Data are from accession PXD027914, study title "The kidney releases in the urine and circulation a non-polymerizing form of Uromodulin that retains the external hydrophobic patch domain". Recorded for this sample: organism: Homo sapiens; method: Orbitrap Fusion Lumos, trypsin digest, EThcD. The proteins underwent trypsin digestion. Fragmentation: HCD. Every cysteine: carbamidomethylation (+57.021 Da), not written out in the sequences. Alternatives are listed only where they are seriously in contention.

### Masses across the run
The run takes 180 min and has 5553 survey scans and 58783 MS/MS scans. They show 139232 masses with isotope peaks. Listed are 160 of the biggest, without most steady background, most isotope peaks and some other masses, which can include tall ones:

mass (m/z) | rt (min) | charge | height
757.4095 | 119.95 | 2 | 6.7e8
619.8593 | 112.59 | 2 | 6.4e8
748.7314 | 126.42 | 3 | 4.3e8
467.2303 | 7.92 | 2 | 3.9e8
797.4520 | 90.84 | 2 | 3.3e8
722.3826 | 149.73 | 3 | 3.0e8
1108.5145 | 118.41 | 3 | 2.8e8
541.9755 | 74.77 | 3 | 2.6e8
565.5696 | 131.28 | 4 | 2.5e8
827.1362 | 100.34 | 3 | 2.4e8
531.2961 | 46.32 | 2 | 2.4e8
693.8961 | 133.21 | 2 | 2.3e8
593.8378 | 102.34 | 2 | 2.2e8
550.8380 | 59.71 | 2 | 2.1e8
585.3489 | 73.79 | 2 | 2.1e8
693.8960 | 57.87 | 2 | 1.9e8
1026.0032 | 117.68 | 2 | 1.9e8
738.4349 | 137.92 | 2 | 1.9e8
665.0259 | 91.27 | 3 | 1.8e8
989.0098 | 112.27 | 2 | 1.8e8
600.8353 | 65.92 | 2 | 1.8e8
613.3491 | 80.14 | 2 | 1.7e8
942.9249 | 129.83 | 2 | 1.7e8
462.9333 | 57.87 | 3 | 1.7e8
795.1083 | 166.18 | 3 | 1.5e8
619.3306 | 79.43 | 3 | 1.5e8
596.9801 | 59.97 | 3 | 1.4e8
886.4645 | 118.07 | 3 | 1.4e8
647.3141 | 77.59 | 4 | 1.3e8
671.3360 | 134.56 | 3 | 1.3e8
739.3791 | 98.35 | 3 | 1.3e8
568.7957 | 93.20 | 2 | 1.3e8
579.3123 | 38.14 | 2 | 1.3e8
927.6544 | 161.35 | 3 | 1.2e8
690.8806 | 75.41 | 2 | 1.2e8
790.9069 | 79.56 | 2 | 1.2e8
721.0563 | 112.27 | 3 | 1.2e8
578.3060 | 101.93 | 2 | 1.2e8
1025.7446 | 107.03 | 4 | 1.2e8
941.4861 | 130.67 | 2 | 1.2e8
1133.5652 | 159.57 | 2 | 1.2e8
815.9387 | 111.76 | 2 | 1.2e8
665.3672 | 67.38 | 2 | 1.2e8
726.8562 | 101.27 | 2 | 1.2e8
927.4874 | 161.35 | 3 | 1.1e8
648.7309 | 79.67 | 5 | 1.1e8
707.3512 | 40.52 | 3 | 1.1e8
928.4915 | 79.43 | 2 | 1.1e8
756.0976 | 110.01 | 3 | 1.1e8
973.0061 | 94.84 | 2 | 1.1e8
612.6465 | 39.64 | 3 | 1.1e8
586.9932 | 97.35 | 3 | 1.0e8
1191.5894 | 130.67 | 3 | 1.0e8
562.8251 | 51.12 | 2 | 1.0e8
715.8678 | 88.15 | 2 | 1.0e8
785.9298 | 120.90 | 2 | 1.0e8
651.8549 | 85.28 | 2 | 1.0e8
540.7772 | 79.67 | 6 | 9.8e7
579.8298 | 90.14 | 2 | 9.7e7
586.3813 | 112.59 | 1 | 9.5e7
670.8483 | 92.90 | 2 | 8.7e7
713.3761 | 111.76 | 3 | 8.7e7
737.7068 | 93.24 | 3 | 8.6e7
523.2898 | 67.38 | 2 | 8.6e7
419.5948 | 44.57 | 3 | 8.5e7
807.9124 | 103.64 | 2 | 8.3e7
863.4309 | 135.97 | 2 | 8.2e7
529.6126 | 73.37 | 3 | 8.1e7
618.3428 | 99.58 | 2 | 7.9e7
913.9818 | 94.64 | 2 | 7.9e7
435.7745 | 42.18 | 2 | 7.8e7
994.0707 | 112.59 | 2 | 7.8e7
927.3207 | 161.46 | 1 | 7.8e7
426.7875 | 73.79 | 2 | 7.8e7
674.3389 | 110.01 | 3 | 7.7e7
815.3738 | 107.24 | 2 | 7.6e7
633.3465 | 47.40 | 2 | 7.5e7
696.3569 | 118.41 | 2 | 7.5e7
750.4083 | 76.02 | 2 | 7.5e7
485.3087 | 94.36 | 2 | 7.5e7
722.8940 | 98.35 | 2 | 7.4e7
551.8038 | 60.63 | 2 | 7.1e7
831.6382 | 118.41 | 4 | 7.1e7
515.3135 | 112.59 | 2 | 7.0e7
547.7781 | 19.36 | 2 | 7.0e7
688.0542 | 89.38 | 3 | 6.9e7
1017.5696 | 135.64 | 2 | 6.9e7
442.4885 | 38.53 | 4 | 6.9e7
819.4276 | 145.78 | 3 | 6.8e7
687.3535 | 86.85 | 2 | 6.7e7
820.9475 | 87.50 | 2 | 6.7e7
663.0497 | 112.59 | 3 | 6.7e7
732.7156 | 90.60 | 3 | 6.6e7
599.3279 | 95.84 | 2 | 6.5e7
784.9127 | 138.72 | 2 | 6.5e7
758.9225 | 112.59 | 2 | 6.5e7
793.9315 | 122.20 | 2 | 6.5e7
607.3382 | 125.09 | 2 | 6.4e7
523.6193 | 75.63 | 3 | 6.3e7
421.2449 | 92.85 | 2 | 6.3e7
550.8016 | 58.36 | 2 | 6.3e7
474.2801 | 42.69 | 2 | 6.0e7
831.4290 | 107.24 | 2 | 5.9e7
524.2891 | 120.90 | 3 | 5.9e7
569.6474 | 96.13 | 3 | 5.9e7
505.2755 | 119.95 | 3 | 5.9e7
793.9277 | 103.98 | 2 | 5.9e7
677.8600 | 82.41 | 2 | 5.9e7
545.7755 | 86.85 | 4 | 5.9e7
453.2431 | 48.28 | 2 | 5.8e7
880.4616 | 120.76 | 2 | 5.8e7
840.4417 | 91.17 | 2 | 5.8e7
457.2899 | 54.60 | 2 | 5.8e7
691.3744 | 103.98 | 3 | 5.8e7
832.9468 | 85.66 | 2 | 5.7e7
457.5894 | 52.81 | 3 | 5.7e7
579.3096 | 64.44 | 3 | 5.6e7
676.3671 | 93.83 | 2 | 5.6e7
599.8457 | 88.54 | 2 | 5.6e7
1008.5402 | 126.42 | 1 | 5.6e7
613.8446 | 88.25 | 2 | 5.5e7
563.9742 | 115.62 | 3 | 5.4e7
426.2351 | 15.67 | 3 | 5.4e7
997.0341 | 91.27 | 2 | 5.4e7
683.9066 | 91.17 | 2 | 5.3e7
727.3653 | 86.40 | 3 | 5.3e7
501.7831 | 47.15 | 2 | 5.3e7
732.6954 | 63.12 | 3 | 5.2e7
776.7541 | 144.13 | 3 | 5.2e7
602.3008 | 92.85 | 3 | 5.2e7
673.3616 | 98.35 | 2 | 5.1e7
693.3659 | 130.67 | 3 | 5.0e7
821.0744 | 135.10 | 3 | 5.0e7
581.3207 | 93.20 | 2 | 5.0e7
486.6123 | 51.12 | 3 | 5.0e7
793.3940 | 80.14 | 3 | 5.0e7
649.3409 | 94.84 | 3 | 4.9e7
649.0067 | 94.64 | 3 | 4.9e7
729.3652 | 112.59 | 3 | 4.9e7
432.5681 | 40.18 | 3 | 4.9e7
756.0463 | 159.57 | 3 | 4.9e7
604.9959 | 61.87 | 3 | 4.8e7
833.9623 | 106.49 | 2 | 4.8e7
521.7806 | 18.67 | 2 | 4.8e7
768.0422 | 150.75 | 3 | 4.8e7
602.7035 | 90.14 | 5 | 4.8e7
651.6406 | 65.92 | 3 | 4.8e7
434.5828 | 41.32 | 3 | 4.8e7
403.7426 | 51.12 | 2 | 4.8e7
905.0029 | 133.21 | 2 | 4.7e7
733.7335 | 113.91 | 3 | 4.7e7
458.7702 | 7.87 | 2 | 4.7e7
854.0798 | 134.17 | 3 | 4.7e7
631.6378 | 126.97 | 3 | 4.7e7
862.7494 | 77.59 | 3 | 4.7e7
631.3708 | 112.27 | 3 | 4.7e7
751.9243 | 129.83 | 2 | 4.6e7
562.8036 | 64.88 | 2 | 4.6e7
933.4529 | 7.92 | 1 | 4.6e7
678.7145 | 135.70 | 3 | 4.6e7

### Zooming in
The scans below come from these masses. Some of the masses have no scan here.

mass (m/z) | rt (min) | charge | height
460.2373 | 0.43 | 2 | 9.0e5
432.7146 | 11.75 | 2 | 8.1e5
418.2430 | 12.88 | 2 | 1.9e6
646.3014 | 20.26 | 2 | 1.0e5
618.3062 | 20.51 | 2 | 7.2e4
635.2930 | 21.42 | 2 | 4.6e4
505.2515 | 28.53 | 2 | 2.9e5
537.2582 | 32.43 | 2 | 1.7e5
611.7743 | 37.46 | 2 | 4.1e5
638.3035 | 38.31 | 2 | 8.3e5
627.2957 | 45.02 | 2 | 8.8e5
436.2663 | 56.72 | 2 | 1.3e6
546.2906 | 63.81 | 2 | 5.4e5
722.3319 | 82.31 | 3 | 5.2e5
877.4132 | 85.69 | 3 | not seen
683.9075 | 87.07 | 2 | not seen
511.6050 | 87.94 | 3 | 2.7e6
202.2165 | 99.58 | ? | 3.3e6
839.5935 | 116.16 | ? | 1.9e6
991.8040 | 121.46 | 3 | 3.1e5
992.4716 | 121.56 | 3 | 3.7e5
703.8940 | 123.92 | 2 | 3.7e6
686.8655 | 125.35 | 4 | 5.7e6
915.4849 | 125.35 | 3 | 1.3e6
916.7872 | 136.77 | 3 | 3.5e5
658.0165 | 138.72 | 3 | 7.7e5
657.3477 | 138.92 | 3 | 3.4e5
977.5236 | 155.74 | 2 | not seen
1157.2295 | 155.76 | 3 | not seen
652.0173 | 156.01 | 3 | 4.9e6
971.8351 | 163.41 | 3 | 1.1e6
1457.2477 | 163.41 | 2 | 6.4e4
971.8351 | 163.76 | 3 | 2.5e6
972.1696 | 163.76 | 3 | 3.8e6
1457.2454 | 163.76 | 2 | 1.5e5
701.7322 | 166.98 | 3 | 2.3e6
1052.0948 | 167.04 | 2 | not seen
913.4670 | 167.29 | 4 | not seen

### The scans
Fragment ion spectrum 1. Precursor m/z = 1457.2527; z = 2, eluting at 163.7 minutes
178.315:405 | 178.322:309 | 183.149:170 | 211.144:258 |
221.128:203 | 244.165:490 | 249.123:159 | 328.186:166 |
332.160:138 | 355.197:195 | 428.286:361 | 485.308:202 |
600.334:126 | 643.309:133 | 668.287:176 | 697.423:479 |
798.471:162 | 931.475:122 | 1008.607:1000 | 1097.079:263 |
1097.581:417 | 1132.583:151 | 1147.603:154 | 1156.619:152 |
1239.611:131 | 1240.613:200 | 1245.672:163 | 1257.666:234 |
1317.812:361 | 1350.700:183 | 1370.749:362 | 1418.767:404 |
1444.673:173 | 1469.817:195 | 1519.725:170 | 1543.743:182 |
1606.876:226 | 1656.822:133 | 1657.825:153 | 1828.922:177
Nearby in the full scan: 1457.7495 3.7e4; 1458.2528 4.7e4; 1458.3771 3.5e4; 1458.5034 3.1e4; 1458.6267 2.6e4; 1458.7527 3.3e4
Peak annotations:
y(2) +PK 244.165
y(4) +LQ 485.308
y(5) +D 600.334
y(11) 1156.619
y(12) +T 1257.666
y(13) +I 1370.749
y(14) +V 1469.817
y(15) +H 1606.876
y(20)++ 1097.079
y(21)++ +T 1147.603
b(3) +VDI 328.186
b(12) 1444.673
b(13) +V 1543.743
b(14) +I 1656.822
b(16) +TA 1828.922
y(3)-NH3 355.197
y(20)++ iso1 1097.581
b(14) iso1 1657.825
ID: VDIYETPFDNLHVITATAELADLQPK
Confidence: 0.90

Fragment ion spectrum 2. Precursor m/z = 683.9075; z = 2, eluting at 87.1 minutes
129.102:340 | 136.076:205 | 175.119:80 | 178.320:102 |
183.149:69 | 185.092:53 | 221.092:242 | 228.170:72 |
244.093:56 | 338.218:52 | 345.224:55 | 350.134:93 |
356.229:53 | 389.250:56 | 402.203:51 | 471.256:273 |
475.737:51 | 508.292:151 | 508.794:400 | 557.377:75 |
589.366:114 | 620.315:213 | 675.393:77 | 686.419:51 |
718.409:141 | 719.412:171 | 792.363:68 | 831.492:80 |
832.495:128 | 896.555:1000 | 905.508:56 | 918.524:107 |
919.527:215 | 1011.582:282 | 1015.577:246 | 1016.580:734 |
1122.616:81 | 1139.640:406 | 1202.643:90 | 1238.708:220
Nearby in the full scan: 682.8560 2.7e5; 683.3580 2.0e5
Peak annotations:
y(1) +R 175.119
y(3) +GL 345.224
y(5) +IV 557.377
y(6) +E 686.419
y(8) +PL 896.555
y(9) +D 1011.582
y(10) +Q 1139.640
y(11) +V 1238.708
b(2) +KV 228.170
b(3) +Q 356.229
b(4) +D 471.256
y(10)-NH3 1122.616
b(3)-H2O 338.218
b(8)-H2O 905.508
precursor-NH3++ 675.393
int(QD) 244.093
ID: KVQDPLEIVGLR
Confidence: 0.99

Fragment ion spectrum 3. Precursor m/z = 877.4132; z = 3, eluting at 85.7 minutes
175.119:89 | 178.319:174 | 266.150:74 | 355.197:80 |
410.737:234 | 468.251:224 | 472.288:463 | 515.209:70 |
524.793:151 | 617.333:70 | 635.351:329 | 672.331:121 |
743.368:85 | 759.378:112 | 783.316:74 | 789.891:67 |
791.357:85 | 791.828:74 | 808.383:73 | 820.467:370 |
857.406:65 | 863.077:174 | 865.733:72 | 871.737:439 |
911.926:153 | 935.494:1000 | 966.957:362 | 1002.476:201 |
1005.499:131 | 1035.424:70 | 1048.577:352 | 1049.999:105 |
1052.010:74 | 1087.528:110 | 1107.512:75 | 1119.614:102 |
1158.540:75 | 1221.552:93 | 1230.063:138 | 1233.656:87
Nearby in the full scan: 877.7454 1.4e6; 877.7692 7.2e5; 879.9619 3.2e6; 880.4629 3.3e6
Peak annotations: no assignments
ID: no reliable match

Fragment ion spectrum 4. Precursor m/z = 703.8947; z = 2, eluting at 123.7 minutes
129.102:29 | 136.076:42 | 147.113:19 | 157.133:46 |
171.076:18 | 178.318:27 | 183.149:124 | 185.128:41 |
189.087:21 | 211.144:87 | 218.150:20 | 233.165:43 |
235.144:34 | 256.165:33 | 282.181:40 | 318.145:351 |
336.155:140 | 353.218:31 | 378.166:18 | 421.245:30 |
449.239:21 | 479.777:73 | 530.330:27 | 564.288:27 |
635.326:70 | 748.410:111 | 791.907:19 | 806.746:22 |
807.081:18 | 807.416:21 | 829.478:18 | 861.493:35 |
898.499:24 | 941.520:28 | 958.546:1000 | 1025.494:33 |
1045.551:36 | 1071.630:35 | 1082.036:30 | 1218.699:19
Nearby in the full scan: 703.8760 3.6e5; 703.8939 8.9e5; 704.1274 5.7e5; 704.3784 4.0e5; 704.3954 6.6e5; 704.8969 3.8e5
Peak annotations:
y(5) 564.288
y(6) +A 635.326
y(7) +L 748.410
y(8) +I 861.493
y(9) +P 958.546
y(9)++ 479.777
y(10) +I 1071.630
y(11) +F 1218.699
b(2) +ST 189.087
b(3) +F 336.155
b(4) +I 449.239
y(9)-NH3 941.520
b(2)-H2O 171.076
b(3)-H2O 318.145
a(4) 421.245
int(IP-CO) 183.149
int(IP) 211.144
ID: STFIPILANGFAR
Confidence: 0.99
Looks chimeric with: IAPLAALLDQSHGITEHSEALDAQLAK (4+), giving y(1) 147.113, b(2) 185.128, y(2) 218.150, b(3) 282.181, y(5) 530.330, y(8) 829.478, y(10) 1045.551

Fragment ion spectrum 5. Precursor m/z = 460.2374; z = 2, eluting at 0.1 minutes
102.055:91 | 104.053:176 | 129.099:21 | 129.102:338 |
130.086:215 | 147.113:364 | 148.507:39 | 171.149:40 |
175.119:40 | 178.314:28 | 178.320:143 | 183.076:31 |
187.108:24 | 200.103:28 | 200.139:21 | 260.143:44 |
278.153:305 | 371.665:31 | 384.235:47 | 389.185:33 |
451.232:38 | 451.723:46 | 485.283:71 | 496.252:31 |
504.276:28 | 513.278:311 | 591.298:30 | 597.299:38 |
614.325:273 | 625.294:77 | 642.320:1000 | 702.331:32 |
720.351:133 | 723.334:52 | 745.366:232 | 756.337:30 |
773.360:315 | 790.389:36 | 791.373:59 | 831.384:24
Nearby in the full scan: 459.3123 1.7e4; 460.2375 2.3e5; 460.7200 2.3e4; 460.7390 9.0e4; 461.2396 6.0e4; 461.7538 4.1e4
Peak annotations:
y(1) +K 147.113
y(2) +M 278.153
b(3) +RIN 384.235
b(4) +E 513.278
b(5) +E 642.320
b(6) +M 773.360
y(1)-H2O 129.102
y(1)-NH3 130.086
y(2)-H2O 260.143
y(3)-H2O 389.185
b(4)-NH3 496.252
b(5)-NH3 625.294
b(6)-NH3 756.337
a(4) 485.283
a(5) 614.325
a(6) 745.366
precursor-H2O++ 451.232
precursor-NH3++ 451.723
E immonium 102.055
M immonium 104.053
ID: RINEEMK
Confidence: 0.99

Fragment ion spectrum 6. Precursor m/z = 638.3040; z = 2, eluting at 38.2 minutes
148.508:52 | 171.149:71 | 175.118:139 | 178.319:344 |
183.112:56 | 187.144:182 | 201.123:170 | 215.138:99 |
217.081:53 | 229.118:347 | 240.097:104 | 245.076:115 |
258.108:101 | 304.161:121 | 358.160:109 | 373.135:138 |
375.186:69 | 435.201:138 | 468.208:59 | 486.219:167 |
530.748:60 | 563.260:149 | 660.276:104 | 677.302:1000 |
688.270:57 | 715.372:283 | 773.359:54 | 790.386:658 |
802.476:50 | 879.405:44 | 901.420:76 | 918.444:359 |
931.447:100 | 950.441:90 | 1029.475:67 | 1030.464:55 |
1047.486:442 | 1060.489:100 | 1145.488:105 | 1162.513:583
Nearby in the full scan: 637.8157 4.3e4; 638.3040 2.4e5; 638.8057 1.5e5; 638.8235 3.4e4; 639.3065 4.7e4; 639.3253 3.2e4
Peak annotations:
y(1) +R 175.118
y(2) +E 304.161
y(3) +M 435.201
y(4) +Q 563.260
y(5) +N 677.302
y(6) +I 790.386
y(7) +Q 918.444
y(8) +E 1047.486
y(9) +D 1162.513
b(2) +ID 229.118
b(3) +E 358.160
b(4) +Q 486.219
y(5)-NH3 660.276
y(6)-NH3 773.359
y(7)-NH3 901.420
y(8)-H2O 1029.475
y(8)-NH3 1030.464
y(9)-NH3 1145.488
b(4)-H2O 468.208
a(2) 201.123
int(DE-CO) 217.081
int(EQ-H2O) 240.097
int(DE) 245.076
int(EQ) 258.108
int(DEQ) 373.135
ID: IDEQINQMER
Confidence: 0.99

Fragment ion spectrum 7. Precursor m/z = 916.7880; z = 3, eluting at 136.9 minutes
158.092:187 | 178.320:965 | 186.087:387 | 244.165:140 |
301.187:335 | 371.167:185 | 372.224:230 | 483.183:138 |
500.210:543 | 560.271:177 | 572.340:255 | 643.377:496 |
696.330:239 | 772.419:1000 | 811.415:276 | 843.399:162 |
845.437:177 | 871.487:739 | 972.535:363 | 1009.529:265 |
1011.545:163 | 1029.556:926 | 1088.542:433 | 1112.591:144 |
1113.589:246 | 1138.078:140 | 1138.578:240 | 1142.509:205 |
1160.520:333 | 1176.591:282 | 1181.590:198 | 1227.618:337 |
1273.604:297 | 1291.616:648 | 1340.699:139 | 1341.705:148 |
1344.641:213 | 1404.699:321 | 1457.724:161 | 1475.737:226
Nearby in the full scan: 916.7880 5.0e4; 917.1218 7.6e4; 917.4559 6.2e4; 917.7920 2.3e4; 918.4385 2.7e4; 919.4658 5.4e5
Peak annotations: no assignments
ID: no confident match

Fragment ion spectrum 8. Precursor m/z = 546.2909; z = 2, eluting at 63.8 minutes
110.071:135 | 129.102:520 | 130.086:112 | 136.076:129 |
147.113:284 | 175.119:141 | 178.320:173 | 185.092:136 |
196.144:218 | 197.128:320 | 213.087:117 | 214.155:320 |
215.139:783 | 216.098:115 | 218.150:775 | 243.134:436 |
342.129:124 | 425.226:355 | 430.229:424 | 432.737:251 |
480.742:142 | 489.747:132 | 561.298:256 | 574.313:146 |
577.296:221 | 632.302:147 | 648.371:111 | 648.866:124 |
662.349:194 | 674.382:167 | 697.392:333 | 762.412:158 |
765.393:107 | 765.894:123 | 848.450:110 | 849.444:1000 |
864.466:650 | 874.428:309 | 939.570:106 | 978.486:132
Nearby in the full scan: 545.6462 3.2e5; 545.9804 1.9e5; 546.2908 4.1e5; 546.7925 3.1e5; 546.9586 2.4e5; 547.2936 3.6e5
Peak annotations:
y(1) +K 147.113
y(2) +A 218.150
y(4) +PD 430.229
y(5) +F 577.296
y(7) +GK 762.412
y(8) +S 849.444
y(8)++ 425.226
y(9) +E 978.486
y(9)++ 489.747
b(2) +LE 243.134
b(6) 662.349
b(8) +PD 874.428
y(1)-H2O 129.102
y(1)-NH3 130.086
y(9)-H2O++ 480.742
a(2) 215.139
int(PD-CO) 185.092
int(PD) 213.087
ID: LESGKFPDAK
Confidence: 0.99

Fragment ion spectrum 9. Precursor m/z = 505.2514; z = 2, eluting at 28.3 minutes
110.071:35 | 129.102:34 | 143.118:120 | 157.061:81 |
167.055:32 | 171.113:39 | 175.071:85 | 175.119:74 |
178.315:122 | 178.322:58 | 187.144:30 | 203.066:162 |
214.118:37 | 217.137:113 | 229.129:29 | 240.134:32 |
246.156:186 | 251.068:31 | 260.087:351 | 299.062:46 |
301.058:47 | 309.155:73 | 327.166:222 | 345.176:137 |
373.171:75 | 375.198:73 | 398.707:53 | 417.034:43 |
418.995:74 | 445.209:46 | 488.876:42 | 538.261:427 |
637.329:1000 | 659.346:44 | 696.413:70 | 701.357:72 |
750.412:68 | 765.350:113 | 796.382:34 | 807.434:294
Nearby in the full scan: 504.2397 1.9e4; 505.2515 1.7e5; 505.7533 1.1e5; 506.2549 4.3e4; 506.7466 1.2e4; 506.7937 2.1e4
Peak annotations:
y(1) +R 175.119
y(2) +A 246.156
y(3) +E 375.198
y(4) +Y 538.261
y(5) +V 637.329
y(6) +I 750.412
y(7) +G 807.434
b(2) +SD 203.066
b(3) +G 260.087
b(4) +I 373.171
y(2)-NH3 229.129
a(2) 175.071
a(4) 345.176
int(GI-CO) 143.118
int(GI) 171.113
ID: SDGIVYEAR
Confidence: 0.99

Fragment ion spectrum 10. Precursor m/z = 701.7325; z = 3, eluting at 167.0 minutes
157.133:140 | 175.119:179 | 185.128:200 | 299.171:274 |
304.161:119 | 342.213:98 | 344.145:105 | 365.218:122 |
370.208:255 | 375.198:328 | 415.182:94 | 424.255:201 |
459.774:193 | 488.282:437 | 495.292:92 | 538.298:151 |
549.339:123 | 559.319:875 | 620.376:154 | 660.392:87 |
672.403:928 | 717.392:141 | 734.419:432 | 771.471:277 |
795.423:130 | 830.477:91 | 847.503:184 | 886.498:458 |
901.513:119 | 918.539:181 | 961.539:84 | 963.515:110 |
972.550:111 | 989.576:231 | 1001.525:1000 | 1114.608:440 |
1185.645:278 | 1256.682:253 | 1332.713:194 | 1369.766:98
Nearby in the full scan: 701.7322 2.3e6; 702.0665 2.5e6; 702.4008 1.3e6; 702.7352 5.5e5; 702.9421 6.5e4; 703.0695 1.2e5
Peak annotations:
y(1) +R 175.119
y(2) +E 304.161
y(3) +A 375.198
y(4) +I 488.282
y(5) +A 559.319
y(6) +L 672.403
y(7) +V 771.471
y(8) +D 886.498
y(9) +D 1001.525
y(10) +L 1114.608
y(11) +A 1185.645
y(12) +A 1256.682
y(13) +L 1369.766
b(2) +LA 185.128
b(3) +N 299.171
b(4) +A 370.208
b(6) +PA 538.298
b(8) +PV 734.419
b(9) +L 847.503
b(10) +A 918.539
b(11) +A 989.576
b(14) +LDD 1332.713
b(8)-NH3 717.392
b(9)-NH3 830.477
b(10)-NH3 901.513
b(11)-NH3 972.550
a(2) 157.133
a(4) 342.213
int(LDD) 344.145
int(PAPV) 365.218
int(ALDD) 415.182
int(PAPVLA) 549.339
ID: LANAPAPVLAALDDVLAIAER
Confidence: 0.99

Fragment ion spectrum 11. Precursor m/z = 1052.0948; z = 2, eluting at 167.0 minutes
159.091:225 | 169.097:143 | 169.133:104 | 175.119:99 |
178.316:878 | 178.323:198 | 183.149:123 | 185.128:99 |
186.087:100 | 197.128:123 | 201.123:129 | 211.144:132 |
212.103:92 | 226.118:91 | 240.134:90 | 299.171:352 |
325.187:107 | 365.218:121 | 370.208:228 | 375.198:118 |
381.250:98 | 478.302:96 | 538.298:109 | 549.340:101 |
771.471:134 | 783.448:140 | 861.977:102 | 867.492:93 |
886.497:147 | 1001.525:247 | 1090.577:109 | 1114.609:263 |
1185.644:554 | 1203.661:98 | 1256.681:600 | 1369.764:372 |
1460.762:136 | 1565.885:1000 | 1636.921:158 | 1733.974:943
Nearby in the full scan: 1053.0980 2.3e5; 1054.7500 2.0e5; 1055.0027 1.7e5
Same neutral mass as scan 10, at another charge and at about the same time. Shared peaks include scan 10's y(3), y(7), y(8), y(9), y(10), y(11), y(12) and y(13).
Peak annotations:
y(1) +R 175.119
y(3) +AE 375.198
y(7) 771.471
y(8) +D 886.497
y(9) +D 1001.525
y(10) +L 1114.609
y(11) +A 1185.644
y(12) +A 1256.681
y(13) +L 1369.764
y(15) +PV 1565.885
y(15)++ 783.448
y(16) +A 1636.921
y(17) +P 1733.974
y(17)++ 867.492
b(2) +LA 185.128
b(3) +N 299.171
b(4) +A 370.208
b(6) +PA 538.298
int(AP) 169.097
int(PV-CO) 169.133
int(AN) 186.087
int(PV) 197.128
int(APA) 240.134
int(PAPV) 365.218
int(APVL) 381.250
int(PAPVL) 478.302
int(PAPVLA) 549.340
ID: LANAPAPVLAALDDVLAIAER
Confidence: 0.99

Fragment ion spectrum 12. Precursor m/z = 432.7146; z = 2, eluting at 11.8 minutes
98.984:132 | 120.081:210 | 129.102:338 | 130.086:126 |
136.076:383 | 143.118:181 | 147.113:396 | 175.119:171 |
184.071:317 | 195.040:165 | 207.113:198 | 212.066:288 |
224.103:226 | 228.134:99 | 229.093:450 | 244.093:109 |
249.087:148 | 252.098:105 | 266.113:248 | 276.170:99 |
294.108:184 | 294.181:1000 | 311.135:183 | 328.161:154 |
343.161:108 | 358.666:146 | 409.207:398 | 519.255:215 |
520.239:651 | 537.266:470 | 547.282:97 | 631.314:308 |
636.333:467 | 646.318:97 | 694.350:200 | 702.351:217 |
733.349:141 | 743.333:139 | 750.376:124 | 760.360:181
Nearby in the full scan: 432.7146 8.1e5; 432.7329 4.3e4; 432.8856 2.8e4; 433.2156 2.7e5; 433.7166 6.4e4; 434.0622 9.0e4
Peak annotations:
y(1) +K 147.113
y(2) +F 294.181
y(3) +D 409.207
y(4) +Q 537.266
y(5) +V 636.333
y(6) +N 750.376
b(2) +NN 229.093
b(3) +V 328.161
y(1)-H2O 129.102
y(1)-NH3 130.086
y(2)-H2O 276.170
y(4)-H2O 519.255
y(4)-NH3 520.239
y(6)-NH3 733.349
b(2)-NH3 212.066
b(3)-NH3 311.135
int(VQ) 228.134
int(QD) 244.093
int(VQD) 343.161
F immonium 120.081
ID: NNVQDFK
Confidence: 0.99

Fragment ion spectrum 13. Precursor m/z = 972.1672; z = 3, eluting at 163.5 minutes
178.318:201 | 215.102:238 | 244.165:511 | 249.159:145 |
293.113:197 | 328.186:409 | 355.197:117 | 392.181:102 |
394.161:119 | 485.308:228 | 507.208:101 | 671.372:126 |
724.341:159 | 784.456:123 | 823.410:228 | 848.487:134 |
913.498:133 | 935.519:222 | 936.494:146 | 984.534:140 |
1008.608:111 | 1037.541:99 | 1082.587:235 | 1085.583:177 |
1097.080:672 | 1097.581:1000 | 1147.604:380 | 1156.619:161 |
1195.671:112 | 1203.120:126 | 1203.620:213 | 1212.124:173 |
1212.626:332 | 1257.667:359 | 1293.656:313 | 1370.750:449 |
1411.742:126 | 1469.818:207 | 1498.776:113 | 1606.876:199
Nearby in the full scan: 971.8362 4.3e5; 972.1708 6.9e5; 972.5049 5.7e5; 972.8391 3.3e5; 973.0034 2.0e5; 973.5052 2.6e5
Peak annotations:
y(2) +PK 244.165
y(4) +LQ 485.308
y(6) +AD 671.372
y(7) +L 784.456
y(8) +E 913.498
y(9) +A 984.534
y(10) +T 1085.583
y(11) +A 1156.619
y(12) +T 1257.667
y(13) +I 1370.750
y(14) +V 1469.818
y(15) +H 1606.876
y(20)++ 1097.080
y(21)++ +T 1147.604
y(22)++ +E 1212.124
y(23)++ +Y 1293.656
b(2) +VD 215.102
b(3) +I 328.186
y(3)-NH3 355.197
y(22)-H2O++ 1203.120
y(22)-NH3++ 1203.620
int(YE) 293.113
int(DIY) 392.181
int(YET) 394.161
int(PFDNLH) 724.341
y(20)++ iso1 1097.581
y(22)++ iso1 1212.626
ID: VDIYETPFDNLHVITATAELADLQPK picked at isotope +1
Confidence: 0.99

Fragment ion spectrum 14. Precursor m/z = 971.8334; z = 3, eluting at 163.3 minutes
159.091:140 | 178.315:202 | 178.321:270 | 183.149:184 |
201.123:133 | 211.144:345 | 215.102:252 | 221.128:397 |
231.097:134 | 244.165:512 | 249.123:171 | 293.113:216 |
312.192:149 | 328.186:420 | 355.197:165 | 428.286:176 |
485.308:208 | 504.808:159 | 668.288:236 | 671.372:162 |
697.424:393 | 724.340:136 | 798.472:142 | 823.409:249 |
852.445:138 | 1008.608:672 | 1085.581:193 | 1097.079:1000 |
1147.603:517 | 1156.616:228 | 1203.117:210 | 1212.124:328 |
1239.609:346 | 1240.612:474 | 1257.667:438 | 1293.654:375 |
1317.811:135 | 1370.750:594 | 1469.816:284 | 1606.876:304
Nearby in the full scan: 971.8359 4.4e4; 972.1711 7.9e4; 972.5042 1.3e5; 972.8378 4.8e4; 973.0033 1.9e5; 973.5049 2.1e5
Same neutral mass as scan 1, at another charge and at about the same time. Shared peaks include that scan's y(4), y(11), y(12), y(13), y(14), y(15), y(20)++ and y(21)++.
Peak annotations:
y(2) +PK 244.165
y(4) +LQ 485.308
y(6) +AD 671.372
y(10) 1085.581
y(11) +A 1156.616
y(12) +T 1257.667
y(13) +I 1370.750
y(14) +V 1469.816
y(15) +H 1606.876
y(20)++ 1097.079
y(21)++ +T 1147.603
y(22)++ +E 1212.124
y(23)++ +Y 1293.654
b(2) +VD 215.102
b(3) +I 328.186
y(3)-NH3 355.197
y(22)-H2O++ 1203.117
int(ET) 231.097
int(YE) 293.113
int(PFDNLH) 724.340
ID: VDIYETPFDNLHVITATAELADLQPK
Confidence: 0.99

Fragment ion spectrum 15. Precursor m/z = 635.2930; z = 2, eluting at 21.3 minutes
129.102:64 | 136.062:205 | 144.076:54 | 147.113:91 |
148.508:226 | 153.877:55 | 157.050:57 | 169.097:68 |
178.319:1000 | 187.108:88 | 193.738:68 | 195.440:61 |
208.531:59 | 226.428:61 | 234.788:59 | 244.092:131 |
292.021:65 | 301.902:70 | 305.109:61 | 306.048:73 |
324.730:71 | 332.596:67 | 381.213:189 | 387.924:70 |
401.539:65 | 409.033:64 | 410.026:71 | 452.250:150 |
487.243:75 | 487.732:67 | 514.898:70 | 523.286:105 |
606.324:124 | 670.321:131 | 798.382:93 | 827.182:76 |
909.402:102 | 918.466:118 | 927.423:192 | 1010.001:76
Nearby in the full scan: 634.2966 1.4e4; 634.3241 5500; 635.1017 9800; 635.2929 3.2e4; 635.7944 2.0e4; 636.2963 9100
Peak annotations:
y(1) +K 147.113
y(3) +SF 381.213
y(4) +A 452.250
y(5) +A 523.286
y(6) +M(+15.99) 670.321
y(7) +Q 798.382
y(8) +E 927.423
y(1)-H2O 129.102
y(6)-CH4SO 606.324
a(2) 187.108
ID: VDQEQM(+15.99)AASFK
Confidence: 0.99

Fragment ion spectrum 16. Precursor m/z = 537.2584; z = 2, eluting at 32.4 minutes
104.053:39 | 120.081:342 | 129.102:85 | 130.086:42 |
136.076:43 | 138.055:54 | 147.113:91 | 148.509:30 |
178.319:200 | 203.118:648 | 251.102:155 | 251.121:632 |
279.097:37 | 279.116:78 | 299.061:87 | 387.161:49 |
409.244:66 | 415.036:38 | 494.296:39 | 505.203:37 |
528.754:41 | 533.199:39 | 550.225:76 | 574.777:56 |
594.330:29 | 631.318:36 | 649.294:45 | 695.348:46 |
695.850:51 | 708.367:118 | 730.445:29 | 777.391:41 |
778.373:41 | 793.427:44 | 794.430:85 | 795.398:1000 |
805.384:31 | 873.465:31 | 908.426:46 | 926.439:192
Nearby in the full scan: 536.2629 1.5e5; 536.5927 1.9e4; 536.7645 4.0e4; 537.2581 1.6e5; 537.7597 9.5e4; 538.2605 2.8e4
Peak annotations:
y(1) +K 147.113
y(3) +YV 409.244
y(6) +GNQ 708.367
y(7) +S 795.398
y(8) +M 926.439
b(2) +FM 279.116
y(1)-H2O 129.102
y(1)-NH3 130.086
y(7)-H2O 777.391
y(7)-NH3 778.373
y(8)-H2O 908.426
a(2) 251.121
int(SGNQ) 387.161
M immonium 104.053
F immonium 120.081
Y immonium 136.076
ID: FMSGNQYVK
Confidence: 0.99

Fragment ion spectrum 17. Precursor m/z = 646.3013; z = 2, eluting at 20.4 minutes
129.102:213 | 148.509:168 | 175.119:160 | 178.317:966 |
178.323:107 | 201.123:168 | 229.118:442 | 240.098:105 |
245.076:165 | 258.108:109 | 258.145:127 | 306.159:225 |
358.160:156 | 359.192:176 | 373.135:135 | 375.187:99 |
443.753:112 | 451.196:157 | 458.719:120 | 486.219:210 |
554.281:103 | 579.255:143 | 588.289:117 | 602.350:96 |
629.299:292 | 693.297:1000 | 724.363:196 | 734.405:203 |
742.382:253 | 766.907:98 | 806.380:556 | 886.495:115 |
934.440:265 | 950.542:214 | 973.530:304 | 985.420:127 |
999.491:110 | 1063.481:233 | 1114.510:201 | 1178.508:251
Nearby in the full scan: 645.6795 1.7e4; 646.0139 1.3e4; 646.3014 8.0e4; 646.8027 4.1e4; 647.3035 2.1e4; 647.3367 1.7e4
Compared with scan 6, the neutral mass is about 15.99 Da heavier. Shared peaks include scan 6's b(2), b(3), b(4) and y(1). Moved by the same mass: that scan's y(3) to 451.196, y(4) to 579.255, y(5) to 693.297, y(6) to 806.380, y(7) to 934.440.
Peak annotations:
y(1) +R 175.119
y(3) +M(+15.99)E 451.196
y(4) +Q 579.255
y(5) +N 693.297
y(6) +I 806.380
y(7) +Q 934.440
y(8) +E 1063.481
y(9) +D 1178.508
b(2) +ID 229.118
b(3) +E 358.160
b(4) +Q 486.219
y(5)-CH4SO 629.299
y(6)-CH4SO 742.382
y(7)-H2O++ 458.719
y(8)-CH4SO 999.491
y(9)-CH4SO 1114.510
a(2) 201.123
int(EQ-H2O) 240.098
int(DE) 245.076
int(EQ) 258.108
int(DEQ) 373.135
ID: IDEQINQM(+15.99)ER
Confidence: 0.99

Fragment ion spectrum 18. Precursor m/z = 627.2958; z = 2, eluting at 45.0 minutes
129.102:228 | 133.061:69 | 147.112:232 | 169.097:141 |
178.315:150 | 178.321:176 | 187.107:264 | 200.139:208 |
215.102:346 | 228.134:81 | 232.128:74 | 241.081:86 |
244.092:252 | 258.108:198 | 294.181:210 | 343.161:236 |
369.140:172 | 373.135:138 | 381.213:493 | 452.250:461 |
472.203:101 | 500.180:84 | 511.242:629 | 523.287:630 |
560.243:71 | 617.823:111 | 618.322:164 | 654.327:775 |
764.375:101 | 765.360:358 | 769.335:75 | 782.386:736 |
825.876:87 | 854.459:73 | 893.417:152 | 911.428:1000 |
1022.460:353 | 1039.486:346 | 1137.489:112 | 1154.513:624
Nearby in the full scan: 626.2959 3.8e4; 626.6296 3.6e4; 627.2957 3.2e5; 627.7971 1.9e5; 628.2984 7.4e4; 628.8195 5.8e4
Against scan 15, the neutral mass is about 15.99 Da lighter. Shared peaks include that scan's y(1), y(3), y(4) and y(5). Moved by the same mass: scan 15's y(6) to 654.327, y(7) to 782.386, y(8) to 911.428.
Peak annotations:
y(1) +K 147.112
y(2) +F 294.181
y(3) +S 381.213
y(4) +A 452.250
y(5) +A 523.287
y(6) +M 654.327
y(7) +Q 782.386
y(8) +E 911.428
y(9) +Q 1039.486
y(10) +D 1154.513
b(2) +VD 215.102
b(3) +Q 343.161
b(4) +E 472.203
y(1)-H2O 129.102
y(7)-H2O 764.375
y(7)-NH3 765.360
y(8)-H2O 893.417
y(9)-NH3 1022.460
y(9)-H2O++ 511.242
y(10)-NH3 1137.489
a(2) 187.107
int(DQ) 244.092
int(QE) 258.108
int(DQE) 373.135
ID: VDQEQMAASFK
Confidence: 0.99

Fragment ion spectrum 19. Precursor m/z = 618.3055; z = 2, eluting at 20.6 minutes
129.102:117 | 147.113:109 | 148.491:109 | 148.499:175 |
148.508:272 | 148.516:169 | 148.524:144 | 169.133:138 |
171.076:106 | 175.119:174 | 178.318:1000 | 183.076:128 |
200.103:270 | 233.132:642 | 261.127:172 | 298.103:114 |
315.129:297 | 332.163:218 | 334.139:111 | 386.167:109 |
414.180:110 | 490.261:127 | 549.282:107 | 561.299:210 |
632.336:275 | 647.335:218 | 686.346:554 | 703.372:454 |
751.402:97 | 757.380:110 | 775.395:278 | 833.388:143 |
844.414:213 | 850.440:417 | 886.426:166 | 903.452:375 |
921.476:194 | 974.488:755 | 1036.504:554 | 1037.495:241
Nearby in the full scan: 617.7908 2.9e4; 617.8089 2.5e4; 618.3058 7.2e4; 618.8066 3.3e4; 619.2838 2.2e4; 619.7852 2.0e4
Peak annotations:
y(1) +K 147.113
y(4) +SQQ 490.261
y(5) +A 561.299
y(6) +A 632.336
y(7) +A 703.372
y(8) +F 850.440
y(9) +A 921.476
y(10) +D 1036.504
b(2) +AQ 200.103
b(3) +D 315.129
b(4) +A 386.167
y(1)-H2O 129.102
y(7)-NH3 686.346
b(2)-NH3 183.076
b(3)-NH3 298.103
int(DAF) 334.139
ID: AQDAFAAASQQK
Confidence: 0.99

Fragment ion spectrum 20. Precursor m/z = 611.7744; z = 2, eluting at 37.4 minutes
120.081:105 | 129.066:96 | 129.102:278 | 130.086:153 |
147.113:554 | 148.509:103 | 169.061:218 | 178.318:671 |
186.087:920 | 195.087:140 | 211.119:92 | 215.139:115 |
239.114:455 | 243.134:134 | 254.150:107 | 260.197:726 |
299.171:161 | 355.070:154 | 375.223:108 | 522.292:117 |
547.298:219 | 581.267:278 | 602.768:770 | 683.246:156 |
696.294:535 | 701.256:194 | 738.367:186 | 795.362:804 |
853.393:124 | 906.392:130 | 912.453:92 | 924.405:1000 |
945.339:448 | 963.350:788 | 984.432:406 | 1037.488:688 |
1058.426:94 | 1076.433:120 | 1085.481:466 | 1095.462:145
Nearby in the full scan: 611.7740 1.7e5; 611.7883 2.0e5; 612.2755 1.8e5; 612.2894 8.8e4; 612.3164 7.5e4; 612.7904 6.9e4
Peak annotations:
y(1) +K 147.113
y(2) +I 260.197
y(3) +D 375.223
y(4) +F 522.292
y(6) +SE 738.367
y(7) +D 853.393
y(8) +M 984.432
y(9) +T 1085.481
b(2) +HT 239.114
b(6) 701.256
b(8) +FD 963.350
b(9) +I 1076.433
y(1)-H2O 129.102
y(1)-NH3 130.086
b(6)-H2O 683.246
b(8)-H2O 945.339
b(9)-H2O 1058.426
a(2) 211.119
precursor-H2O++ 602.768
F immonium 120.081
ID: HTMDSEFDIK
Confidence: 0.99

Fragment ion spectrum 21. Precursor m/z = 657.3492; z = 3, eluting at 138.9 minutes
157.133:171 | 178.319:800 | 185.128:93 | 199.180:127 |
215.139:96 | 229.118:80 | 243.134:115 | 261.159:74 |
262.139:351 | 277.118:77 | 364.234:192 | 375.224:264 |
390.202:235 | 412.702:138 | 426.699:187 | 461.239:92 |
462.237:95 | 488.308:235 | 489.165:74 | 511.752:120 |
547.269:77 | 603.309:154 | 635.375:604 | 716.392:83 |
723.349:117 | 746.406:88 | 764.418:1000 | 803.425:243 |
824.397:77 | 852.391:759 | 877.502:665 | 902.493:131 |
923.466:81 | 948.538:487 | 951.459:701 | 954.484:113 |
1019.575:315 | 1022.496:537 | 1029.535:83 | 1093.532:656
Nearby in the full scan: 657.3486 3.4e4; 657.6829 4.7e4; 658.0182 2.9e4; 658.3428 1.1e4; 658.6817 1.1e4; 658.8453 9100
Peak annotations:
y(2) +DK 262.139
y(3) +I 375.224
y(4) +L 488.308
y(5) +F 635.375
y(6) +E 764.418
y(7) +I 877.502
y(8) +A 948.538
y(9) +A 1019.575
b(3) +LLH 364.234
b(6) +PM(+15.99)D 723.349
b(7) +E 852.391
b(7)++ 426.699
b(8) +V 951.459
b(9) +A 1022.496
b(9)++ 511.752
b(10) +A 1093.532
b(10)++ 547.269
y(6)-H2O 746.406
b(10)-CH4SO 1029.535
a(2) 199.180
a(7) 824.397
a(8) 923.466
int(AI-CO) 157.133
int(AI) 185.128
int(IE-CO) 215.139
int(EV) 229.118
int(IE) 243.134
int(FL) 261.159
int(EF) 277.118
int(IEF) 390.202
int(AIEF) 461.239
int(PM(+15.99)DE) 489.165
ID: LLHPM(+15.99)DEVAAIEFLIDK
Confidence: 0.99

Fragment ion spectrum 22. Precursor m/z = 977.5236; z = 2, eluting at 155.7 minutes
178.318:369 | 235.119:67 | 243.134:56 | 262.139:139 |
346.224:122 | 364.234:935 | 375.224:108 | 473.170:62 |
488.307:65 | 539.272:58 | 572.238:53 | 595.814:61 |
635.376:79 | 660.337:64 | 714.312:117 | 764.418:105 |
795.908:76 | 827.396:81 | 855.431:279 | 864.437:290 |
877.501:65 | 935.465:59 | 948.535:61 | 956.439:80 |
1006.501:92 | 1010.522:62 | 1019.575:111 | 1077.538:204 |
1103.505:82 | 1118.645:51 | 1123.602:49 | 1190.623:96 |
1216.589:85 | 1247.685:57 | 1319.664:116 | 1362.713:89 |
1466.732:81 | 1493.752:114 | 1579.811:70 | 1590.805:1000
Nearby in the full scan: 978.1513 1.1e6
Against scan 21, the neutral mass is about 15.99 Da lighter. Shared peaks include scan 21's y(2), y(3), y(4), y(5), y(6), y(7), y(8) and y(9). Shifted by that mass, divided by the ion's charge: scan 21's b(8) to 935.465, b(9) to 1006.501, b(10) to 1077.538, b(10)++ to 539.272.
Peak annotations:
y(2) +DK 262.139
y(3) +I 375.224
y(4) +L 488.307
y(5) +F 635.376
y(6) +E 764.418
y(7) +I 877.501
y(8) +A 948.535
y(9) +A 1019.575
y(10) +V 1118.645
y(11) +E 1247.685
y(12) +D 1362.713
y(13) +M 1493.752
y(14) +P 1590.805
y(14)++ 795.908
y(15)++ +H 864.437
b(3) +LLH 364.234
b(8) 935.465
b(9) +A 1006.501
b(10) +A 1077.538
b(10)++ 539.272
b(11) +I 1190.623
b(11)++ 595.814
b(12) +E 1319.664
b(12)++ 660.337
b(13) +F 1466.732
b(14) +L 1579.811
y(15)-H2O++ 855.431
b(3)-H2O 346.224
int(HP) 235.119
int(IE) 243.134
int(PMDE) 473.170
int(PMDEV) 572.238
ID: LLHPMDEVAAIEFLIDK
Confidence: 0.99

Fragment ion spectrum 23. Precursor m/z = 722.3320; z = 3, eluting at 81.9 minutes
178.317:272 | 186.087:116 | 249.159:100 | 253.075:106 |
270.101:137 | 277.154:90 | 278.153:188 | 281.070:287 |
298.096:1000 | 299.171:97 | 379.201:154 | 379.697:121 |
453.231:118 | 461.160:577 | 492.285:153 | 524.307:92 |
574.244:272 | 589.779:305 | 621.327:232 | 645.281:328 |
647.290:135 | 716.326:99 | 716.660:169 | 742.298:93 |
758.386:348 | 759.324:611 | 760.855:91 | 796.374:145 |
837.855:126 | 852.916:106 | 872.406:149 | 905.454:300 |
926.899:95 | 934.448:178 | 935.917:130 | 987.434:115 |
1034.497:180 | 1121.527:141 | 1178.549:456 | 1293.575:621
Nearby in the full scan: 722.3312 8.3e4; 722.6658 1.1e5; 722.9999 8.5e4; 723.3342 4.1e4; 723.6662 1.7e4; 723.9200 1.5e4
Peak annotations:
y(2) +MK 278.153
y(3) +T 379.201
y(4) +L 492.285
y(5) +E 621.327
y(6) +H 758.386
y(6)++ 379.697
y(7) +F 905.454
y(7)++ 453.231
y(8) +E 1034.497
y(9) +S 1121.527
y(10) +G 1178.549
y(10)++ 589.779
y(11) +D 1293.575
y(11)++ 647.290
y(13)++ +NI 760.855
y(14)++ +A 796.374
y(15)++ +L 852.916
y(16)++ +Y 934.448
b(2) +CH 298.096
b(3) +Y 461.160
b(4) +L 574.244
b(5) +A 645.281
b(6) +N 759.324
b(7) +I 872.406
b(8) +D 987.434
b(6)-NH3 742.298
a(2) 270.101
precursor-H2O+++ 716.326
precursor-NH3+++ 716.660
int(AN) 186.087
int(YL-CO) 249.159
int(YL) 277.154
int(LAN) 299.171
ID: CHYLANIDGSEFHELTMK
Confidence: 0.99

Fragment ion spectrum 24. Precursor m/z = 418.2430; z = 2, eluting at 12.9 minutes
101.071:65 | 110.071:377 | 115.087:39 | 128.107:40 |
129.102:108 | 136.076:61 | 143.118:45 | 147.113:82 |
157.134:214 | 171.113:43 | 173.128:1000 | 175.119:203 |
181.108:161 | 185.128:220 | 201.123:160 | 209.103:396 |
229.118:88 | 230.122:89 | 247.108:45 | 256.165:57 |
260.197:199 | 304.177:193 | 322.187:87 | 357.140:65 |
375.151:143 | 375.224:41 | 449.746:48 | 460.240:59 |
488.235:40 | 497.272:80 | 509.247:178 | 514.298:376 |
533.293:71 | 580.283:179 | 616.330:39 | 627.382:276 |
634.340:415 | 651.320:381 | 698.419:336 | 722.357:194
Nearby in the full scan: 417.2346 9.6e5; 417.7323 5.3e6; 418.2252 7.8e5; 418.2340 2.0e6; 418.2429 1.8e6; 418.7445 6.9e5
Peak annotations:
y(1) +R 175.119
y(4) +PIE 514.298
y(5) +I 627.382
y(6) +A 698.419
b(2) +HA 209.103
b(3) +I 322.187
y(4)-NH3 497.272
b(3)-H2O 304.177
a(2) 181.108
H immonium 110.071
ID: HAIPIER
Confidence: 0.99
Looks chimeric with: TVTGTDLK (2+), giving y(1) 147.113, b(2) 201.123, y(2) 260.197, y(3) 375.224, b(5) 460.240, y(5) 533.293, y(6) 634.340

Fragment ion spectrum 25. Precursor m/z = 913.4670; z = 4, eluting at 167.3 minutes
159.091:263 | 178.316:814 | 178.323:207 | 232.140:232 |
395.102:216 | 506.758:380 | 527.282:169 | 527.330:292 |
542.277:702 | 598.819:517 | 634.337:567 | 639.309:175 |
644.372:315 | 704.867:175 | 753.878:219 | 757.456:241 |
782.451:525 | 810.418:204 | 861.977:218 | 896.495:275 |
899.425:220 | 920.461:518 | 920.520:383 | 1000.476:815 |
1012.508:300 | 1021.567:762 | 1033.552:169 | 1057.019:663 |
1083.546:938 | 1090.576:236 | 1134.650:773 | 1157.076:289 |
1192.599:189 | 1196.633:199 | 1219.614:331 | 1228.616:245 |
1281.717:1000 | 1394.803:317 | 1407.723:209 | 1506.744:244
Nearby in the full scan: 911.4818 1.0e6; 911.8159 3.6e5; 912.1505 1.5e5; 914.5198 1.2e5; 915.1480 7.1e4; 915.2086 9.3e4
Peak annotations:
y(2) +GR 232.140
y(5) +PVV 527.330
y(8) +PSA 782.451
y(9) +N 896.495
y(10) +H 1033.552
y(11) +G 1090.576
y(12) +E 1219.614
y(15) +GMV 1506.744
y(15)++ 753.878
y(16)++ +I 810.418
y(18)++ +GY 920.461
y(19)++ +C 1000.476
y(20)++ +L 1057.019
y(22)++ +SL 1157.076
y(23)++ +A 1192.599
b(7) 639.309
b(9) +PY 899.425
b(10) +L 1012.508
b(11) +A 1083.546
b(12) +I 1196.633
b(15)-H2O 1407.723
ID: LPGADANPYLAIAASLLCGYIGMVEGHNPSAPVVGR
Confidence: 0.99

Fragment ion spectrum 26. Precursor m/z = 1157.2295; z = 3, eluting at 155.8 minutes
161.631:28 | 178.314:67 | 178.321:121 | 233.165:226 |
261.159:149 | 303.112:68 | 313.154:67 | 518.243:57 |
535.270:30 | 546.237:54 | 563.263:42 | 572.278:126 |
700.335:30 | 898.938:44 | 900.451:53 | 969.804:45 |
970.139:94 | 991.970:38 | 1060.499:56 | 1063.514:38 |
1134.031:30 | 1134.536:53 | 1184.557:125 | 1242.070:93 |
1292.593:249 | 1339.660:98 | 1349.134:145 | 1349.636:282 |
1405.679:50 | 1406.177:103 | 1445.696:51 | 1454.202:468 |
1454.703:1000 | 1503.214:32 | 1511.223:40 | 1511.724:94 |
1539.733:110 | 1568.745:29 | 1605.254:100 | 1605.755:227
Peak annotations:
y(6) 572.278
y(7) +Q 700.335
y(9) +SL 900.451
y(10) +Y 1063.514
y(12) +YL 1339.660
y(15)++ +RWD 898.938
y(17)++ +AD 991.970
y(18)++ +H 1060.499
y(19)++ +F 1134.031
y(20)++ +T 1184.557
y(21)++ +D 1242.070
y(22)++ +T 1292.593
y(23)++ +L 1349.134
y(24)++ +L 1405.679
y(25)++ +P 1454.202
y(26)++ +N 1511.223
y(27)++ +G 1539.733
y(28)++ +M 1605.254
b(2) +FI 261.159
b(5) +MGN 563.263
y(25)-NH3++ 1445.696
b(5)-NH3 546.237
a(2) 233.165
a(5) 535.270
int(MGN) 303.112
y(19)++ iso1 1134.536
y(23)++ iso1 1349.636
y(24)++ iso1 1406.177
y(25)++ iso1 1454.703
y(26)++ iso1 1511.724
y(28)++ iso1 1605.755
ID: FIMGNPLLTDTFHADRWDYLYSLQPGGGER
Confidence: 0.70
Not ruled out: FIMGNPLLTDTFHADRWDYLYSIQPGGGER 0.25
I/L variants: identical fragment masses.

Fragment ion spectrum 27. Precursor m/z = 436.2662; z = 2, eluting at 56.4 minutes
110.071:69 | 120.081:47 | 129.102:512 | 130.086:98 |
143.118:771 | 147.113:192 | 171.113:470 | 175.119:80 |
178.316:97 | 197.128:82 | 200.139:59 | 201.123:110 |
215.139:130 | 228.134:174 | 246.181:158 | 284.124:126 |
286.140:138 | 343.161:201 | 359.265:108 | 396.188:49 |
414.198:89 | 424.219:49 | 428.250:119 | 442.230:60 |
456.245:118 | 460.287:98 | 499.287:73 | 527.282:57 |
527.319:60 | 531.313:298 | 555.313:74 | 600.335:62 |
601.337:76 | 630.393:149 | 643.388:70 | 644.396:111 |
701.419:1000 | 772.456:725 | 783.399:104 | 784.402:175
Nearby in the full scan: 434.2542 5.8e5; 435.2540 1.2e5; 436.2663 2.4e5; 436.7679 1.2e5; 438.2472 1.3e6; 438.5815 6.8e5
Peak annotations:
y(1) +K 147.113
y(2) +V 246.181
y(3) +I 359.265
y(5) +GD 531.313
y(6) +L 644.396
y(7) +G 701.419
y(8) +A 772.456
b(2) +VA 171.113
b(3) +G 228.134
y(1)-H2O 129.102
y(1)-NH3 130.086
a(2) 143.118
a(3) 200.139
int(LGD) 286.140
int(GLGD) 343.161
ID: VAGLGDIVK
Confidence: 0.99

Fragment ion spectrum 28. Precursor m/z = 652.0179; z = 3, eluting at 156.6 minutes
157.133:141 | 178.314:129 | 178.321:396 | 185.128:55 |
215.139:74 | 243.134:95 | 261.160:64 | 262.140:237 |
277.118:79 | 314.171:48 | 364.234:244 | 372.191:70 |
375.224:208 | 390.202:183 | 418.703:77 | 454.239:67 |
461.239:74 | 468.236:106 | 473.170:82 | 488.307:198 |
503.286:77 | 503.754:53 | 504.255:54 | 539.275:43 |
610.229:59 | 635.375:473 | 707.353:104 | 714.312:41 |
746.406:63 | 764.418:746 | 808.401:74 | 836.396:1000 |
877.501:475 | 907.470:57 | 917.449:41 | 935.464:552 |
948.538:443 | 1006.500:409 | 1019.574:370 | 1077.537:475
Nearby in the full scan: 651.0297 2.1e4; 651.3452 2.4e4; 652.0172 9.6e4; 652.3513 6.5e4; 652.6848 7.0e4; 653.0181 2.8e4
The same neutral mass as scan 22, at another charge. Shared peaks include scan 22's y(2), y(3), y(4), y(5), y(6), y(7), y(8) and y(9).
Peak annotations:
y(2) +DK 262.140
y(3) +I 375.224
y(4) +L 488.307
y(5) +F 635.375
y(6) +E 764.418
y(7) +I 877.501
y(8) +A 948.538
y(9) +A 1019.574
b(3) +LLH 364.234
b(6) +PMD 707.353
b(7) +E 836.396
b(7)++ 418.703
b(8) +V 935.464
b(8)++ 468.236
b(9) +A 1006.500
b(9)++ 503.754
b(10) +A 1077.537
b(10)++ 539.275
y(6)-H2O 746.406
b(8)-H2O 917.449
a(7) 808.401
a(8) 907.470
int(AI-CO) 157.133
int(AI) 185.128
int(IE-CO) 215.139
int(IE) 243.134
int(FL) 261.160
int(EF) 277.118
int(AIE) 314.171
int(IEF-H2O) 372.191
int(IEF) 390.202
int(AIEF) 461.239
int(PMDE) 473.170
int(IEFL) 503.286
b(9)++ iso1 504.255
ID: LLHPMDEVAAIEFLIDK
Confidence: 0.99

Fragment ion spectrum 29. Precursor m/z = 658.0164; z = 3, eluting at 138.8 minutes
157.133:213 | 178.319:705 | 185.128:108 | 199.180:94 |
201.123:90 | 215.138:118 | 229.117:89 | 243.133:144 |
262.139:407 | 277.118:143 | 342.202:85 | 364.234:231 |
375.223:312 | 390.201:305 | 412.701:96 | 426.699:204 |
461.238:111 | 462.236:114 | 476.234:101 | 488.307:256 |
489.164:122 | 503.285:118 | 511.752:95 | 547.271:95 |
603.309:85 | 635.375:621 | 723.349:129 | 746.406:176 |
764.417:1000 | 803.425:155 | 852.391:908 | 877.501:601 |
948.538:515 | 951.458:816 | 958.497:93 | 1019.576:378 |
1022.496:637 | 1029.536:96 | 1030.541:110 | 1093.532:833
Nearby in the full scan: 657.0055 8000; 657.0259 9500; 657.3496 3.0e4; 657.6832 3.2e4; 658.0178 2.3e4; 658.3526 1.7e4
Peak annotations:
y(2) +DK 262.139
y(3) +I 375.223
y(4) +L 488.307
y(5) +F 635.375
y(6) +E 764.417
y(7) +I 877.501
y(8) +A 948.538
y(9) +A 1019.576
b(3) +LLH 364.234
b(6) +PM(+15.99)D 723.349
b(7) +E 852.391
b(7)++ 426.699
b(8) +V 951.458
b(8)++ 476.234
b(9) +A 1022.496
b(9)++ 511.752
b(10) +A 1093.532
b(10)++ 547.271
y(6)-H2O 746.406
b(9)-CH4SO 958.497
b(10)-CH4SO 1029.536
a(2) 199.180
int(AI-CO) 157.133
int(AI) 185.128
int(EV-CO) 201.123
int(IE-CO) 215.138
int(EV) 229.117
int(IE) 243.133
int(EF) 277.118
int(LID) 342.202
int(IEF) 390.201
int(AIEF) 461.238
int(PM(+15.99)DE) 489.164
int(IEFL) 503.285
b(10)-CH4SO iso1 1030.541
ID: LLHPM(+15.99)DEVAAIEFLIDK picked at isotope +2
Confidence: 0.98

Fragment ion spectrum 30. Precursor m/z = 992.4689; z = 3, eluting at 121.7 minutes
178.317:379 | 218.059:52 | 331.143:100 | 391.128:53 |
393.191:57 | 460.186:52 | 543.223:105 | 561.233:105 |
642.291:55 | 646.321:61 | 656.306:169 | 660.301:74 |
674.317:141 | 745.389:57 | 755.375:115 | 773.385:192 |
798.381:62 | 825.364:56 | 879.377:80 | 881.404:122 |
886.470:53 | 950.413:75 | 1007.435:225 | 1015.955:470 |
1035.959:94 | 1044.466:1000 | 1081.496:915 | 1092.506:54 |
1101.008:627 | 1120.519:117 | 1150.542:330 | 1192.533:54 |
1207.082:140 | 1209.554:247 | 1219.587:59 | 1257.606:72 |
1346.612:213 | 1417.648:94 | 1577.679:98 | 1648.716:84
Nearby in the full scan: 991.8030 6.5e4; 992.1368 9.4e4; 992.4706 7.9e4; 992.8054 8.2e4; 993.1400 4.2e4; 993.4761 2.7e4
Peak annotations:
y(3) +MSR 393.191
y(6) +YLE 798.381
y(9) +PGE 1081.496
y(10) +Q 1209.554
y(11) +H 1346.612
y(12) +A 1417.648
y(13) +C 1577.679
y(14) +A 1648.716
y(15)++ +I 881.404
y(18)++ +PGD 1015.955
y(19)++ +G 1044.466
y(20)++ +L 1101.008
y(21)++ +V 1150.542
y(22)++ +I 1207.082
y(23)++ +T 1257.606
b(3) +LGC 331.143
b(4) +E 460.186
b(5) +T 561.233
b(6) +I 674.317
b(7) +V 773.385
b(8) +L 886.470
y(10)-NH3 1192.533
y(18)-NH3++ 1007.435
y(19)-NH3++ 1035.959
b(5)-H2O 543.223
b(6)-H2O 656.306
b(7)-H2O 755.375
a(6) 646.321
a(7) 745.389
int(GC) 218.059
int(CET) 391.128
ID: LGCETIVLGPGDIACAHQPGEYLEMSR picked at isotope +2
Confidence: 0.50
Not ruled out: LGCETLVLGPGDIACAHQPGEYLEMSR picked at isotope +2 0.50
I/L variants: identical fragment masses.

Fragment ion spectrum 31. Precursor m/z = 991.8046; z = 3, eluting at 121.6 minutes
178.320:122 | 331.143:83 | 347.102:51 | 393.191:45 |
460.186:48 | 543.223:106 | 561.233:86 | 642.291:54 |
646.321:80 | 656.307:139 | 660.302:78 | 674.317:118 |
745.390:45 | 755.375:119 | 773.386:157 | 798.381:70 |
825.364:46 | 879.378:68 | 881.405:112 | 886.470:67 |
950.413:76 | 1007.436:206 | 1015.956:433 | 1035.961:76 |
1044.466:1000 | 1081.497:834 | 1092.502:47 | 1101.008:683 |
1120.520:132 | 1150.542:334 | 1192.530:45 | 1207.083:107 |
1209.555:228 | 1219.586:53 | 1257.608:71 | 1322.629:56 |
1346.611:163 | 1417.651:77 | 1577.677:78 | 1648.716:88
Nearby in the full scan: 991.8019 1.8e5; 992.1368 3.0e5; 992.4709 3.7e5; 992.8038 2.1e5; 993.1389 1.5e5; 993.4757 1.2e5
Peak annotations:
y(3) +MSR 393.191
y(6) +YLE 798.381
y(9) +PGE 1081.497
y(10) +Q 1209.555
y(11) +H 1346.611
y(12) +A 1417.651
y(13) +C 1577.677
y(14) +A 1648.716
y(15)++ +I 881.405
y(18)++ +PGD 1015.956
y(19)++ +G 1044.466
y(20)++ +L 1101.008
y(21)++ +V 1150.542
y(22)++ +L 1207.083
y(23)++ +T 1257.608
b(3) +LGC 331.143
b(4) +E 460.186
b(5) +T 561.233
b(6) +L 674.317
b(7) +V 773.386
b(8) +L 886.470
y(10)-NH3 1192.530
y(18)-NH3++ 1007.436
y(19)-NH3++ 1035.961
y(20)-NH3++ 1092.502
b(5)-H2O 543.223
b(6)-H2O 656.307
b(7)-H2O 755.375
a(6) 646.321
a(7) 745.390
int(GCE) 347.102
ID: LGCETLVLGPGDIACAHQPGEYLEMSR
Confidence: 0.70
Not ruled out: LGCETIVLGPGDIACAHQPGEYLEMSR 0.30
I/L variants: identical fragment masses.

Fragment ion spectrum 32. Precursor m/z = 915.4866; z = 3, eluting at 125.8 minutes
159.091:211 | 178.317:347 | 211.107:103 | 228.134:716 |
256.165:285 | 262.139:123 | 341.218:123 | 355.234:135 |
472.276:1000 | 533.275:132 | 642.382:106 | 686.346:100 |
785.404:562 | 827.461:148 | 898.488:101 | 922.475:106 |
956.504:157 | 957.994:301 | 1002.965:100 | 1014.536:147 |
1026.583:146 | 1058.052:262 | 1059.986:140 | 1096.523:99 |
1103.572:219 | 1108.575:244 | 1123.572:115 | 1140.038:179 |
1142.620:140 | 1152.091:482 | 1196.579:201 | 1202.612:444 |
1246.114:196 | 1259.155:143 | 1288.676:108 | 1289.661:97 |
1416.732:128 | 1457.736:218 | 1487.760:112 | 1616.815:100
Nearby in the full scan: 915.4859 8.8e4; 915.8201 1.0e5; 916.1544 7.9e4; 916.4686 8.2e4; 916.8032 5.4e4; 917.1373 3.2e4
Peak annotations:
y(7) 785.404
y(8) +L 898.488
y(9) +K 1026.583
y(11) +FD 1288.676
y(13) +GA 1416.732
y(14) +A 1487.760
y(15) +E 1616.815
y(17)++ +NL 922.475
y(18)++ +A 957.994
y(19)++ +L 1014.536
y(20)++ +S 1058.052
y(21)++ +T 1108.575
y(22)++ +S 1152.091
y(23)++ +T 1202.612
y(24)++ +L 1259.155
b(2) +LN 228.134
b(3) +L 341.218
b(2)-NH3 211.107
ID: LNLTSTSLANLEAGAFDKLPGHTFAR
Confidence: 0.99

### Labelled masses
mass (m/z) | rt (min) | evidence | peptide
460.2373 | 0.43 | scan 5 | RINEEMK
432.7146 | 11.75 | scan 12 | NNVQDFK
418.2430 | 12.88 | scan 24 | HAIPIER
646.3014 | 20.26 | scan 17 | IDEQINQM(+15.99)ER
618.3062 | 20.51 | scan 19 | AQDAFAAASQQK
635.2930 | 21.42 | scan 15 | VDQEQM(+15.99)AASFK
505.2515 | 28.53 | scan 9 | SDGIVYEAR
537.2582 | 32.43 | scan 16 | FMSGNQYVK
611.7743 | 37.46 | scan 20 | HTMDSEFDIK
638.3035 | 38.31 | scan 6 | IDEQINQMER
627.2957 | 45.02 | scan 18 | VDQEQMAASFK
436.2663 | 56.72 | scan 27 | VAGLGDIVK
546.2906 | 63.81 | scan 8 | LESGKFPDAK
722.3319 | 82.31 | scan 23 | CHYLANIDGSEFHELTMK
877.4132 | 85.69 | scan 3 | unknown
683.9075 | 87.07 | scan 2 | KVQDPLEIVGLR
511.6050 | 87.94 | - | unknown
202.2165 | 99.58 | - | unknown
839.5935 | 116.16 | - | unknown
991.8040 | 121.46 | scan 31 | LGCETLVLGPGDIACAHQPGEYLEMSR (I or L uncertain)
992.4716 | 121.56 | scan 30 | LGCETIVLGPGDIACAHQPGEYLEMSR picked at isotope +2 (I or L uncertain)
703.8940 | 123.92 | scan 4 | STFIPILANGFAR
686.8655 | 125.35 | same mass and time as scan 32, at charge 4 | LNLTSTSLANLEAGAFDKLPGHTFAR
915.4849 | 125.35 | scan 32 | LNLTSTSLANLEAGAFDKLPGHTFAR
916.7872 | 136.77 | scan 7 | unknown
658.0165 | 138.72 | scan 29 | LLHPM(+15.99)DEVAAIEFLIDK picked at isotope +2
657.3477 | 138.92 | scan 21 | LLHPM(+15.99)DEVAAIEFLIDK
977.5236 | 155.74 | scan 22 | LLHPMDEVAAIEFLIDK
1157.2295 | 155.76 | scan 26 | FIMGNPLLTDTFHADRWDYLYSLQPGGGER (I or L uncertain)
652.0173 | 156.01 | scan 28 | LLHPMDEVAAIEFLIDK
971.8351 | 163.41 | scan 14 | VDIYETPFDNLHVITATAELADLQPK
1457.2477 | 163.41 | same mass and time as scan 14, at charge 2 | VDIYETPFDNLHVITATAELADLQPK
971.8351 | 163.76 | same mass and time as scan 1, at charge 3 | VDIYETPFDNLHVITATAELADLQPK
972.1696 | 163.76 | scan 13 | VDIYETPFDNLHVITATAELADLQPK picked at isotope +1
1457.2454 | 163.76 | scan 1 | VDIYETPFDNLHVITATAELADLQPK
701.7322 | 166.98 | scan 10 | LANAPAPVLAALDDVLAIAER
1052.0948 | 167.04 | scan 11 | LANAPAPVLAALDDVLAIAER
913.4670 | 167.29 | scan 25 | LPGADANPYLAIAASLLCGYIGMVEGHNPSAPVVGR